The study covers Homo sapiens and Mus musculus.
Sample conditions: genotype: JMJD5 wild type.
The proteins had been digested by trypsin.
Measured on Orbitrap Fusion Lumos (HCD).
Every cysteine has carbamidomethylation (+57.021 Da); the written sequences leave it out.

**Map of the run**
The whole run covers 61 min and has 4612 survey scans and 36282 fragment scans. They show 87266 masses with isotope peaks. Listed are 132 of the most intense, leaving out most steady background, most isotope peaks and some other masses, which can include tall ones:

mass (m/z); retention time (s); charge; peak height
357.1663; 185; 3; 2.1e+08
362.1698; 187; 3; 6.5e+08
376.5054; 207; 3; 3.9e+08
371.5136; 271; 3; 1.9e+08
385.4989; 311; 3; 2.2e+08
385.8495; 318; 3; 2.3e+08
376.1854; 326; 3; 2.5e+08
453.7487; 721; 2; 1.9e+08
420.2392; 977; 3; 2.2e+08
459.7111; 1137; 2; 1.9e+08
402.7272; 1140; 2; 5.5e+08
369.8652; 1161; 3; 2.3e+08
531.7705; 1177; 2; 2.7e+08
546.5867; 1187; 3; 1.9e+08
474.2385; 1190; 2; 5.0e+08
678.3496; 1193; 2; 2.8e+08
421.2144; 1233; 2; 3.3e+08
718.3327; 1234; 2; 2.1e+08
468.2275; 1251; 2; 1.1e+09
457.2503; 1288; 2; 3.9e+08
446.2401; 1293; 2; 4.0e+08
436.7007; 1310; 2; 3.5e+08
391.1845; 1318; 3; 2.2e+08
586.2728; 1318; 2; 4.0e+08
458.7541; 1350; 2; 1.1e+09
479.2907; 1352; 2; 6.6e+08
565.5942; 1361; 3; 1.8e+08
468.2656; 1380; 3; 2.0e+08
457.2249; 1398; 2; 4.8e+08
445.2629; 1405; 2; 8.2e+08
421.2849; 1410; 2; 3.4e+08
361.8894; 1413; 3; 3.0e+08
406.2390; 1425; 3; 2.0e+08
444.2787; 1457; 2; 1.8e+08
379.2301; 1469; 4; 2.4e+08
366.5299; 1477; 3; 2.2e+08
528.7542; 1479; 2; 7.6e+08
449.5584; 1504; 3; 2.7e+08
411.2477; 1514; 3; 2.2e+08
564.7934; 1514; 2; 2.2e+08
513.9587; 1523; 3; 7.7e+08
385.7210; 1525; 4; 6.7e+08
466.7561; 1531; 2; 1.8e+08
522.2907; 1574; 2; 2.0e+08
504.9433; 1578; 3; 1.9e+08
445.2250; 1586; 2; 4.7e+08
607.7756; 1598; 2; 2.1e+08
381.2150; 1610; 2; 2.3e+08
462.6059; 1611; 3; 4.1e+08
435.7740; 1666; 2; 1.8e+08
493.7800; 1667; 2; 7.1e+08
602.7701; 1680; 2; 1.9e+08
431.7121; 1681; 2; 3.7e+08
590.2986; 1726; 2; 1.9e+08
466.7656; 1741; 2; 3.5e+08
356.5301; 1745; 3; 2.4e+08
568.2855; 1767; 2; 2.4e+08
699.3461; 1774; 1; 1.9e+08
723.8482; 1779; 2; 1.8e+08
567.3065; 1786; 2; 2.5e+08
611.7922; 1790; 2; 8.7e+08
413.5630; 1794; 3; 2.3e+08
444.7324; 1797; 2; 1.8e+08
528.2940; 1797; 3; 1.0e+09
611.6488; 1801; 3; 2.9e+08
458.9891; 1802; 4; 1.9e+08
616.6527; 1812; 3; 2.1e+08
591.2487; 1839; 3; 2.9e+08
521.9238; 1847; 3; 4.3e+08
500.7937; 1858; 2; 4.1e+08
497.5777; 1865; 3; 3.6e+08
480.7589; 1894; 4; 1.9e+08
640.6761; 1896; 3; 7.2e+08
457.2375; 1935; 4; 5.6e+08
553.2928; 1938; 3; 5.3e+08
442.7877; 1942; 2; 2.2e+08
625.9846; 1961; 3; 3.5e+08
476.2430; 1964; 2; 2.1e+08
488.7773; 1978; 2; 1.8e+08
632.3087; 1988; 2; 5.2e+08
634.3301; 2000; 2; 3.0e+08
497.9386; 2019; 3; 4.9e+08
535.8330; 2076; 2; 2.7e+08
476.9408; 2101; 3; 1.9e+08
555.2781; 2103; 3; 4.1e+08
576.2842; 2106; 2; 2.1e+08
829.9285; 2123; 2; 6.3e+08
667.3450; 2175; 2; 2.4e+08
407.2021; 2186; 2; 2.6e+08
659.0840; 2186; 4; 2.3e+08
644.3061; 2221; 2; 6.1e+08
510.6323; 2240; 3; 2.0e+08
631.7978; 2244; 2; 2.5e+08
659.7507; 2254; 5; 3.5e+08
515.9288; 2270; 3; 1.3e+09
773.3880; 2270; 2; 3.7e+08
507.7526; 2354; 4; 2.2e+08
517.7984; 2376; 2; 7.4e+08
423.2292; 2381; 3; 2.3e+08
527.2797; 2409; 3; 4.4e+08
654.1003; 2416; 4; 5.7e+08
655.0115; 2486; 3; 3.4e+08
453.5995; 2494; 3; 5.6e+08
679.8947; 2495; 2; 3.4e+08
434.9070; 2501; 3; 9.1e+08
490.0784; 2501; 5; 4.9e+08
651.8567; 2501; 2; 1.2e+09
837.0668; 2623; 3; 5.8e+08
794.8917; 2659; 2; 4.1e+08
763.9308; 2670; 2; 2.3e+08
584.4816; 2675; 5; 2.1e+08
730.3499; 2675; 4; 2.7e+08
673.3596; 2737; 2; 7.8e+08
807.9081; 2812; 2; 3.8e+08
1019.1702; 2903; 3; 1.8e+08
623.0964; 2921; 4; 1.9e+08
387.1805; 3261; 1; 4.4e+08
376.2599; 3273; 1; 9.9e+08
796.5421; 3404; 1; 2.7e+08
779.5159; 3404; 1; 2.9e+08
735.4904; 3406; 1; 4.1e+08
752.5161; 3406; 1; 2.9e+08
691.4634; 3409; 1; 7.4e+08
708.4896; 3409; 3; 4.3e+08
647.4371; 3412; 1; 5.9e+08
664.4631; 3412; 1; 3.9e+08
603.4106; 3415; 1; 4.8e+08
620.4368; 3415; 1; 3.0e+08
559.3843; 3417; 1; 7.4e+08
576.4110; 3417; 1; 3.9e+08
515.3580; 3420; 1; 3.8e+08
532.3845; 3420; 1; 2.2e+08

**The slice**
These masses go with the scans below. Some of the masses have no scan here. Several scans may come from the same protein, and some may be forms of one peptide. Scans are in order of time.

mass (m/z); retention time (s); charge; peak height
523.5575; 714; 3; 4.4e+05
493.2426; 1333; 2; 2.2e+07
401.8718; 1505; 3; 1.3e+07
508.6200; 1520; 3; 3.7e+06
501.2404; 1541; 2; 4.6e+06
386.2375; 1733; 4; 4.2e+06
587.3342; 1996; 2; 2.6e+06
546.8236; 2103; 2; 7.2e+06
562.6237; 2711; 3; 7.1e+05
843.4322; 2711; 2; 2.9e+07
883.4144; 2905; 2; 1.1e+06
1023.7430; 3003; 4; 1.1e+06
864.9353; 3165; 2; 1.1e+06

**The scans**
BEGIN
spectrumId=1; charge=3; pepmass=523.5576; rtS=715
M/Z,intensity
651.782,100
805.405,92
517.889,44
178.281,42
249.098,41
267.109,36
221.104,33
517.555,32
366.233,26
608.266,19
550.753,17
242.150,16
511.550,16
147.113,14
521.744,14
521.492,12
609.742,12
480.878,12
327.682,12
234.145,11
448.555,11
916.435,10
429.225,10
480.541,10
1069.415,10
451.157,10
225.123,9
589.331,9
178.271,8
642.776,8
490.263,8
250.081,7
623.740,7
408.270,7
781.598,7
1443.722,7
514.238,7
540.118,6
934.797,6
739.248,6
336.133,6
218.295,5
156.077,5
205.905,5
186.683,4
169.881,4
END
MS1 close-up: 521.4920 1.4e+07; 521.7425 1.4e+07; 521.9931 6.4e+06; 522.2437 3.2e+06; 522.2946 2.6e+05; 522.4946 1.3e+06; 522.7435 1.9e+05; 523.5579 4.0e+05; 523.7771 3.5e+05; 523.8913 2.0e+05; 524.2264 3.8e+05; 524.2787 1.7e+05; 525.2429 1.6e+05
Explained peaks: y(11)^2+ (651.782), precursor-H2O^3+ isotope (517.889), b(2)-H2O (249.098), b(2) (267.109), precursor-H2O^3+ (517.555), y(10)^2+ (608.266), y(9)^2+ (550.753), y(1) (147.113), y(12)^3+ isotope (480.878), y(2) (234.145), y(12)^3+ (480.541), b(4)-H2O (451.157), y(11)-H2O^2+ (642.776), b(10)-H2O^2+ (623.740), b(3)-H2O (336.133)
Peptide matches:
1. EHSDYVRCGCASK [fairly high, 90%]

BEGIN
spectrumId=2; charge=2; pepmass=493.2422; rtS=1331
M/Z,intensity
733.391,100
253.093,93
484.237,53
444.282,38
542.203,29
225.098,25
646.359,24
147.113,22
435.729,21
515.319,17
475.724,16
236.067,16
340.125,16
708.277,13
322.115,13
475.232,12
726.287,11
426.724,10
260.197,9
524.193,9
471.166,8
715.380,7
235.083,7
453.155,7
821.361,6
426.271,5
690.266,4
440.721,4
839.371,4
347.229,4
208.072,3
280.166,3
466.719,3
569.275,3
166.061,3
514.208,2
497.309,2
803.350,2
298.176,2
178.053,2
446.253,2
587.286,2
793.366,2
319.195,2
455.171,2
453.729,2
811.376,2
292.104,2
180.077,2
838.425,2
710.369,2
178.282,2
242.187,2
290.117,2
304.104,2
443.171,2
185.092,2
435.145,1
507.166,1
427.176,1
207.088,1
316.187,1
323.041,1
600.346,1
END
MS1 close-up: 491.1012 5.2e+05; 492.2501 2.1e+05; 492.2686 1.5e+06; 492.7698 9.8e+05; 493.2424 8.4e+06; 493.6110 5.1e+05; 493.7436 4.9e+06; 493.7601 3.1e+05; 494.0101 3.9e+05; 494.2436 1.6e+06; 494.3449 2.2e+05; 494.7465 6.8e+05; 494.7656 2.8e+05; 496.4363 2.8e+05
Explained peaks: y(7) (733.391), b(2) (253.093), precursor-H2O^2+ (484.237), y(4) (444.282), b(5) (542.203), a(2) (225.098), y(6) (646.359), y(1) (147.113), y(8)^2+ (435.729), y(5) (515.319), b(3) (340.125), b(7)-H2O (708.277), b(3)-H2O (322.115), b(7) (726.287), y(8)-H2O^2+ (426.724), y(2) (260.197), b(5)-H2O (524.193), b(4) (471.166), y(7)-H2O (715.380), b(2)-H2O (235.083), b(4)-H2O (453.155), b(8)-H2O (821.361), y(4)-H2O (426.271), b(8) (839.371), y(3) (347.229), int(PSL-H2O) (280.166), a(5) (514.208), y(5)-H2O (497.309), int(PSL) (298.176), a(8) (811.376), y(2)-H2O (242.187), int(SMA) (290.117), a(4) (443.171), int(PS) (185.092), int(HSMA) (427.176)
Peptide matches:
1. DHSMAPSLK [high, 99%]

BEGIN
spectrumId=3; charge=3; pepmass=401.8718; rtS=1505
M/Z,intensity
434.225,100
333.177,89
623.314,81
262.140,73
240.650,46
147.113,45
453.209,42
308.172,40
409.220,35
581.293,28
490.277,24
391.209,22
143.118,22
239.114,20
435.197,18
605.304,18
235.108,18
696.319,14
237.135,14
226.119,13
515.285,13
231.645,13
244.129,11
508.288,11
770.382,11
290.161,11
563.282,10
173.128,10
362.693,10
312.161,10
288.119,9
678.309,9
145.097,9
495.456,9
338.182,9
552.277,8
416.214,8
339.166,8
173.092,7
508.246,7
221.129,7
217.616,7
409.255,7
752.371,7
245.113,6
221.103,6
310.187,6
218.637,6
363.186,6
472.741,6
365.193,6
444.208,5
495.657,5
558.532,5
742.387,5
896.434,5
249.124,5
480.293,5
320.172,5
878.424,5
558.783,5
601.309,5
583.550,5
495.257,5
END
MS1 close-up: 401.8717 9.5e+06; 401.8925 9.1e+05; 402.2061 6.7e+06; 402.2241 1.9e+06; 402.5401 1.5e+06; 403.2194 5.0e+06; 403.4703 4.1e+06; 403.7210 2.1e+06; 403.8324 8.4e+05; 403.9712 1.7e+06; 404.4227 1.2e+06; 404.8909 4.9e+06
Explained peaks: y(4) (434.225), y(3) (333.177), b(6) (623.314), y(2) (262.140), y(1) (147.113), int(HTVD) (453.209), b(3) (308.172), b(4) (409.220), y(5) (581.293), b(5)-H2O (490.277), b(4)-H2O (391.209), a(2) (143.118), int(HT) (239.114), b(6)-H2O (605.304), y(6) (696.319), int(VH) (237.135), y(2)-H2O (244.129), b(5) (508.288), b(7) (770.382), b(3)-H2O (290.161), y(5)-H2O (563.282), b(6)^2+ (312.161), int(TAD) (288.119), y(6)-H2O (678.309), int(TA-CO) (145.097), int(VHT) (338.182), y(4)-H2O (416.214), int(TA) (173.092), y(9)-H2O^2+ (508.246), int(FT-CO) (221.129), y(4)^2+ (217.616), b(7)-H2O (752.371), y(2)-NH3 (245.113), int(HT-H2O) (221.103), a(7) (742.387), y(8) (896.434), int(FT) (249.124), a(5) (480.293), int(VHT-H2O) (320.172), y(8)-H2O (878.424)
Peptide matches:
1. AVHTVDFTADK [high, 99%]

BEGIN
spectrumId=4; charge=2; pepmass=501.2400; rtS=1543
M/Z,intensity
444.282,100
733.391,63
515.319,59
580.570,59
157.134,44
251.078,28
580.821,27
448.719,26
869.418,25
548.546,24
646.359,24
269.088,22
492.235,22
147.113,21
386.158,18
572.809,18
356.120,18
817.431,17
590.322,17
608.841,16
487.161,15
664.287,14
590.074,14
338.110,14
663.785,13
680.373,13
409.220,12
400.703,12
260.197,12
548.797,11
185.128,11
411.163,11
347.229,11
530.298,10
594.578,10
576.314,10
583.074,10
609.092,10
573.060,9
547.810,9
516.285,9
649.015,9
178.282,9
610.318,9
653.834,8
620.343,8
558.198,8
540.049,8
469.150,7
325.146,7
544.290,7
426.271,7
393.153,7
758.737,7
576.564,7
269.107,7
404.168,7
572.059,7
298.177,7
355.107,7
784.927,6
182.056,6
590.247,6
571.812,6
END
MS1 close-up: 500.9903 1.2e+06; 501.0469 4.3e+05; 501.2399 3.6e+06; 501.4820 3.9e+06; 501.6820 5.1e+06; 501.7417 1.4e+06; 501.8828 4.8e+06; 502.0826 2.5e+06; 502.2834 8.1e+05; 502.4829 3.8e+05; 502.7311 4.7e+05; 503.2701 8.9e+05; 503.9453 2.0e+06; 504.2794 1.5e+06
Compared with scan 2, the neutral mass is about 16.00 Da heavier. Shared peaks include that scan's y(1), y(2), y(3), y(4), y(5), y(6) and y(7). Moved by the same mass: scan 2's b(2) to 269.088, b(3) to 356.120, b(4) to 487.161, b(5) to 558.198.
Explained peaks: y(4) (444.282), y(7) (733.391), y(5) (515.319), b(2)-H2O (251.078), y(8)-NH3 (869.418), y(6) (646.359), b(2) (269.088), precursor-H2O^2+ (492.235), y(1) (147.113), b(3) (356.120), b(4) (487.161), b(3)-H2O (338.110), y(2) (260.197), y(3) (347.229), b(5) (558.198), b(4)-H2O (469.150), y(4)-H2O (426.271), int(PSL) (298.177)
Peptide matches:
1. DH[Oxidation]SMAPSLK [high, 99%]

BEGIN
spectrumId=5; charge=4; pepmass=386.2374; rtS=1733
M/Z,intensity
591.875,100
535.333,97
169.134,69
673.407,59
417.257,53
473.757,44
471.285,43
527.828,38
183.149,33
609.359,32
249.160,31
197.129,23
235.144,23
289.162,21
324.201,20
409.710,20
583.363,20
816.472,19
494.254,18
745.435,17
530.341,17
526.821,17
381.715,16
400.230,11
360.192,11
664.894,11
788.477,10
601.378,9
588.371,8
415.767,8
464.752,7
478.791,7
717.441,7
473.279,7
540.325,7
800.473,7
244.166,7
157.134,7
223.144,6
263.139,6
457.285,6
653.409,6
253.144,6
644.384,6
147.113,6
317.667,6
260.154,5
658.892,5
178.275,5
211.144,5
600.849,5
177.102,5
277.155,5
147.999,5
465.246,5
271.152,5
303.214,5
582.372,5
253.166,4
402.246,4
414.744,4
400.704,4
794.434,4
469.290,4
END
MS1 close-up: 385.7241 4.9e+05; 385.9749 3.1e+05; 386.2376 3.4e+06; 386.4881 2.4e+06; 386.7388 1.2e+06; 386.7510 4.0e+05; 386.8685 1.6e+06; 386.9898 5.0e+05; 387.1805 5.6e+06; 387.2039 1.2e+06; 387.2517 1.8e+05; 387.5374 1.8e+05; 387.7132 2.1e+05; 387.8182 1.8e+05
Explained peaks: nothing assigned
Peptide matches: no reliable match

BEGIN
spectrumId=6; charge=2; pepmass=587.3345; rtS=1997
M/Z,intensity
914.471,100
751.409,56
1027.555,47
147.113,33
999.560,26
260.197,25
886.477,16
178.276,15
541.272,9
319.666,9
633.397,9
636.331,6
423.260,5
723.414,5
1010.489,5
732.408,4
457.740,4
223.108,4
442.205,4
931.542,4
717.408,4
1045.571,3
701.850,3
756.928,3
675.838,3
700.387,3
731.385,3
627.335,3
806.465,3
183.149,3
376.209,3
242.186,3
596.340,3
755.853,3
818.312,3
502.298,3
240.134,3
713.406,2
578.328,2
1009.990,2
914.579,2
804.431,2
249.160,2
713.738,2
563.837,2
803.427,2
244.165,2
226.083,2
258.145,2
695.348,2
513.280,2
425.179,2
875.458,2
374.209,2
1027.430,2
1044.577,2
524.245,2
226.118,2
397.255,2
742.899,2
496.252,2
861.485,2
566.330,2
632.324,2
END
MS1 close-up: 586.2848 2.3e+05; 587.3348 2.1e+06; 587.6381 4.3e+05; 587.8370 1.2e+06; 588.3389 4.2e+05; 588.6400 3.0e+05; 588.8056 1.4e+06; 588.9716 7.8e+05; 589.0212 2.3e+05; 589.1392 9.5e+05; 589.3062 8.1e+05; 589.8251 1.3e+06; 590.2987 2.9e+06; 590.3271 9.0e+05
Explained peaks: b(8) (914.471), b(7) (751.409), b(9) (1027.555), y(1) (147.113), a(9) (999.560), y(2) (260.197), a(8) (886.477), b(5) (541.272), b(6)^2+ (319.666), y(5) (633.397), y(3) (423.260), a(7) (723.414), b(8)^2+ (457.740), b(4) (442.205), b(7)^2+ (376.209), y(2)-H2O (242.186), precursor-H2O^2+ (578.328), a(5) (513.280), b(4)-NH3 (425.179), int(PLY) (374.209), b(5)-NH3 (524.245)
Peptide matches:
1. [Gln->pyro-Glu]-QSSRVPLYIK [high, 98%]

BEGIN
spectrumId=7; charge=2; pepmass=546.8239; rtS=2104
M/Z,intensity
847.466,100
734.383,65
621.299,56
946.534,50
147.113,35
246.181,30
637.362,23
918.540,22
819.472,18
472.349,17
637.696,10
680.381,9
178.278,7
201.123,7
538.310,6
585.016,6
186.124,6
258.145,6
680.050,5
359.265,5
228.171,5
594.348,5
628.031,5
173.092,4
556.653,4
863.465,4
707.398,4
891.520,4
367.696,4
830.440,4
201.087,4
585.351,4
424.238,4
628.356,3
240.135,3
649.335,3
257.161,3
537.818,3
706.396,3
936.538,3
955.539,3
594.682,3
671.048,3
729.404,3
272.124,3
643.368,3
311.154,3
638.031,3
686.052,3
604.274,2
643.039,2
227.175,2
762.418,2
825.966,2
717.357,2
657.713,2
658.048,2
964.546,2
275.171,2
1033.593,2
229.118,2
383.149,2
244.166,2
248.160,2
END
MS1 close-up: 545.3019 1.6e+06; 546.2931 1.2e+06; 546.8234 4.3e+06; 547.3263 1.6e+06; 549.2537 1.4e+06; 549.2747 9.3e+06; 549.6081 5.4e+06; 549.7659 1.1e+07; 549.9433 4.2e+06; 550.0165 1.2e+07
Explained peaks: b(7) (847.466), b(6) (734.383), b(5) (621.299), b(8) (946.534), y(1) (147.113), y(2) (246.181), a(8) (918.540), a(7) (819.472), y(4) (472.349), int(DL-CO) (201.123), precursor-NH3^2+ (538.310), y(3) (359.265), y(2)-H2O (228.171), b(6)^2+ (367.696), b(7)-NH3 (830.440), b(7)^2+ (424.238), precursor-H2O^2+ (537.818), y(8) (936.538), b(5)^2+ (311.154), b(5)-NH3 (604.274), int(LL) (227.175), b(6)-NH3 (717.357), int(DL) (229.118)
Peptide matches:
1. RSYVDLLVK [high, 99%]

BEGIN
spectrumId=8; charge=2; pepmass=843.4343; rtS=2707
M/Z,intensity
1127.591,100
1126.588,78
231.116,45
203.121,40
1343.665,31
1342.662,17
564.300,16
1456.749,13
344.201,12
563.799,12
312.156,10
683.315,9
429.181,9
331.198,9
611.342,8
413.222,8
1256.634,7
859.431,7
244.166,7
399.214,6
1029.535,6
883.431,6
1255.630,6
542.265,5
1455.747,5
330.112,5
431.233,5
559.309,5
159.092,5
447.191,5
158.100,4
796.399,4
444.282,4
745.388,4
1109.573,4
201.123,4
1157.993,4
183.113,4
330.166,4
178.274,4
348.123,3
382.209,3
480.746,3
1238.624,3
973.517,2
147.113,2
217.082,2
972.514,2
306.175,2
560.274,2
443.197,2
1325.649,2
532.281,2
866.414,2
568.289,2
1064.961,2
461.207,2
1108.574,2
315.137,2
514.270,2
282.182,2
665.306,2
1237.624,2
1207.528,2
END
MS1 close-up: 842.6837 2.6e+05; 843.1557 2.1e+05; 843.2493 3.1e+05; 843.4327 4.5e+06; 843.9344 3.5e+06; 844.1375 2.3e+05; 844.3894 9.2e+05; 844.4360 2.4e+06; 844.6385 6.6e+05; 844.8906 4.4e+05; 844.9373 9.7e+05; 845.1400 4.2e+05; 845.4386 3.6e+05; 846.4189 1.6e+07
Explained peaks: y(10) isotope (1127.591), y(10) (1126.588), b(2) (231.116), a(2) (203.121), y(12) (1342.662), y(10)^2+ isotope (564.300), b(3) (344.201), y(10)^2+ (563.799), int(ISE-H2O) (312.156), int(PGLNWD) (683.315), y(3) (331.198), b(4)-H2O (413.222), y(11) isotope (1256.634), y(7) (859.431), y(2) (244.166), y(9) (1029.535), y(11) (1255.630), b(5)-H2O (542.265), y(13) (1455.747), b(4) (431.233), y(5) (559.309), imm(W) (159.092), y(4) (444.282), y(6) (745.388), int(IS) (201.123), int(IS-H2O) (183.113), int(ISE) (330.166), int(PGLN) (382.209), y(8) isotope (973.517), y(1) (147.113), int(SE) (217.082), y(8) (972.514), b(5) (560.274), y(12)-NH3 (1325.649), a(5) (532.281), int(PGLNW) (568.289), y(10)-H2O (1108.574), y(11)-H2O (1237.624)
Peptide matches:
1. MVISEPGLNWDISPK [high, 99%]

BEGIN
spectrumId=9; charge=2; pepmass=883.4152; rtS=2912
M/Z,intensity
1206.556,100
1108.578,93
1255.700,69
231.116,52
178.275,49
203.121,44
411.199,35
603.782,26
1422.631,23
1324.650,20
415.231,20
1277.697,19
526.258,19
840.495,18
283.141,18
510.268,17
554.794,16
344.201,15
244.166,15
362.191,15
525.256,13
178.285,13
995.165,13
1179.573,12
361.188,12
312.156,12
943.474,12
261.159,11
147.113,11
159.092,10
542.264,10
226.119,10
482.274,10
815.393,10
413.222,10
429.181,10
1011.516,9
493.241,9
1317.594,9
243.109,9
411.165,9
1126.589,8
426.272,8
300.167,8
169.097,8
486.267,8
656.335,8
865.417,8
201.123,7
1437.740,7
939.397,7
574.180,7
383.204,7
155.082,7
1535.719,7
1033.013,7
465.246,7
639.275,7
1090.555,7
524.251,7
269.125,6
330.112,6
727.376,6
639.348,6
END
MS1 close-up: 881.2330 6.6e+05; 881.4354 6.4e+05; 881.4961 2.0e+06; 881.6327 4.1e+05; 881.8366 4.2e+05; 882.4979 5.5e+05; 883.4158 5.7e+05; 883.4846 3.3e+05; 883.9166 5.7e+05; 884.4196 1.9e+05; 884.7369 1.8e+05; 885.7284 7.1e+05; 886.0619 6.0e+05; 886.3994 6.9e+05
Compared with scan 8, the neutral mass is about 79.96 Da heavier. Recurring here: scan 8's b(2), b(3), y(1) and y(2). Shifted by that mass: scan 8's y(3) to 411.165, y(4) to 524.251, y(5) to 639.275, y(7) to 939.397, y(10) to 1206.556.
Explained peaks: y(10) (1206.556), y(10)-H3PO4 (1108.578), b(2) (231.116), a(2) (203.121), y(10)^2+ (603.782), y(12) (1422.631), y(12)-H3PO4 (1324.650), y(10)-H3PO4^2+ (554.794), b(3) (344.201), y(2) (244.166), y(1) (147.113), imm(W) (159.092), b(5)-H2O (542.264), b(4)-H2O (413.222), y(11)-H2O (1317.594), y(3) (411.165), y(4)-H3PO4 (426.272), int(IS) (201.123), y(13)-H3PO4 (1437.740), y(7) (939.397), int(PG) (155.082), y(13) (1535.719), y(5) (639.275), y(4) (524.251), y(6)-H3PO4 (727.376)
Peptide matches:
1. MVISEPGLNWDIS[Phospho]PK [high, 98%]

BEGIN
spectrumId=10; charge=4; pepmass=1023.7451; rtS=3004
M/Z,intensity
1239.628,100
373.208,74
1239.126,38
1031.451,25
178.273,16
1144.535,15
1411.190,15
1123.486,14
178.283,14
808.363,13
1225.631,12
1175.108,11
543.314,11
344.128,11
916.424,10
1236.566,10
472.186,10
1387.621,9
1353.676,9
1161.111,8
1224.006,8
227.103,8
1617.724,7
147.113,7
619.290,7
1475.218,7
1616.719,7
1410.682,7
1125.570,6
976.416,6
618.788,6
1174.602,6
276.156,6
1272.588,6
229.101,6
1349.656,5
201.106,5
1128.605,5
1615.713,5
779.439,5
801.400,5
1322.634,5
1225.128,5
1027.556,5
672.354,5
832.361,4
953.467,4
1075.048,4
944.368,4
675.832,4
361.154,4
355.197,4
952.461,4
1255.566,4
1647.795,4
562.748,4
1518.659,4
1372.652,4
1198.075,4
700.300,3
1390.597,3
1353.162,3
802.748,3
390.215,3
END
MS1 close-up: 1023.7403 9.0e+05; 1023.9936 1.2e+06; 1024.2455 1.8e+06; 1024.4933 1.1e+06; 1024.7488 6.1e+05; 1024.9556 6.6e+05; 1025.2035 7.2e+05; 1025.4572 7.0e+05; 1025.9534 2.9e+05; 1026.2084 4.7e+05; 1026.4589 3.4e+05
Explained peaks: b(22)^2+ isotope (1239.628), y(3) (373.208), b(22)^2+ (1239.126), y(9) (1031.451), y(10) (1144.535), b(25)^2+ isotope (1411.190), b(10) (1123.486), y(14)^2+ (808.363), b(21)^2+ isotope (1175.108), y(5) (543.314), int(PMD) (344.128), y(8) (916.424), b(11) (1236.566), int(PMDQ) (472.186), y(12) (1387.621), int(EP) (227.103), y(14) 2nd isotope (1617.724), y(1) (147.113), b(11)^2+ isotope (619.290), y(14) isotope (1616.719), b(25)^2+ (1410.682), b(9) (976.416), b(11)^2+ (618.788), b(21)^2+ (1174.602), y(2) (276.156), y(11) (1272.588), int(PM) (229.101), b(12) (1349.656), int(PM-CO) (201.106), y(14) (1615.713), y(7) (801.400), y(6) (672.354), b(7) (832.361), y(3)-H2O (355.197), y(11)-NH3 (1255.566), y(13) (1518.659), int(PMDQLD) (700.300), b(24)^2+ (1353.162)
Peptide matches:
1. ALDRCSEGSFLLTTFPRPVTVEPMDQLDDEEGLPEK [high, 99%]

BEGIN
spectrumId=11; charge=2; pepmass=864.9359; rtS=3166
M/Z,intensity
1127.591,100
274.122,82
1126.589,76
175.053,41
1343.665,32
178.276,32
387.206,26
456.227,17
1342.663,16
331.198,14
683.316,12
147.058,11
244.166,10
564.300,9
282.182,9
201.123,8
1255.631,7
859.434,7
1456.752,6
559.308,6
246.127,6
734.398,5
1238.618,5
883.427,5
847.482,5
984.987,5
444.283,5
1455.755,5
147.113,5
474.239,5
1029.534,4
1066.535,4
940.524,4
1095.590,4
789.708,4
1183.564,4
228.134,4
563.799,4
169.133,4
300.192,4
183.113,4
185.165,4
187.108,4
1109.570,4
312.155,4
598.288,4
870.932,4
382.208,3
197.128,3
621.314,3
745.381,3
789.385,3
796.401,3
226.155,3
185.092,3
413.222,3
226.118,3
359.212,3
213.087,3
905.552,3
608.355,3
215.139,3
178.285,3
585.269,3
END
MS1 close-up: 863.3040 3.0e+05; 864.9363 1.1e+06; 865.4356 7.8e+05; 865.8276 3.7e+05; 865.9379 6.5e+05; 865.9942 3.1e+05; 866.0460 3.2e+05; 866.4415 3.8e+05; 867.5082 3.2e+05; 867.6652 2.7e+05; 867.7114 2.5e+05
Compared with scan 8, the neutral mass is about 43.00 Da heavier. Recurring here: that scan's y(6), y(7), y(9), y(10), y(10)^2+, y(11), y(12) and y(13). Moved by the same mass: scan 8's b(2) to 274.122, b(3) to 387.206, b(4) to 474.239.
Explained peaks: y(10) isotope (1127.591), b(2) (274.122), y(10) (1126.589), b(1) (175.053), b(3) (387.206), b(4)-H2O (456.227), y(12) (1342.663), y(3) (331.198), int(PGLNWD) (683.316), a(1) (147.058), y(2) (244.166), int(VIS-H2O) (282.182), int(IS) (201.123), y(11) (1255.631), y(7) (859.434), y(13) isotope (1456.752), y(5) (559.308), a(2) (246.127), y(4) (444.283), y(13) (1455.755), y(1) (147.113), b(4) (474.239), y(9) (1029.534), int(LN) (228.134), y(10)^2+ (563.799), int(VIS) (300.192), int(IS-H2O) (183.113), y(10)-NH3 (1109.570), int(PGLN) (382.208), y(6) (745.381), y(2)-H2O (226.155), int(SP) (185.092), a(3) (359.212), b(5)-H2O (585.269)
Peptide matches:
1. [Carbamyl]-MVISEPGLNWDISPK [fairly high, 90%]

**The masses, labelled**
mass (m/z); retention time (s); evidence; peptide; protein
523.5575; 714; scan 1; EHSDYVRCGCASK; UTP15
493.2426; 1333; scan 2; DHSMAPSLK; ICE2
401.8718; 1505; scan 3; AVHTVDFTADK; UTP15
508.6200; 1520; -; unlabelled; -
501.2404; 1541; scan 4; DH[Oxidation]SMAPSLK; ICE2
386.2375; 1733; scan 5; unlabelled; -
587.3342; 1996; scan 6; [Gln->pyro-Glu]-QSSRVPLYIK; CDH6
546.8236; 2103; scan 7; RSYVDLLVK; ICE2
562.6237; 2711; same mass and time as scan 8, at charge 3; MVISEPGLNWDISPK; ICE2
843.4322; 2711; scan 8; MVISEPGLNWDISPK; ICE2
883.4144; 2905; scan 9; MVISEPGLNWDIS[Phospho]PK; ICE2
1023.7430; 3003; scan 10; ALDRCSEGSFLLTTFPRPVTVEPMDQLDDEEGLPEK; NONO
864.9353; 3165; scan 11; [Carbamyl]-MVISEPGLNWDISPK; ICE2

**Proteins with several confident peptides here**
- Scans 1 and 3: 2 peptides of U3 small nucleolar RNA-associated protein 15 homolog (UTP15, Q8TED0). These scans cover residues 124-134 and 162-174 of its 518 residues.
- Scans 2, 4, 7, 8, 9 and 11: 3 peptides of Little elongation complex subunit 2 (ICE2, Q659A1). These scans cover residues 5-19, 33-41 and 106-114 of its 982 residues.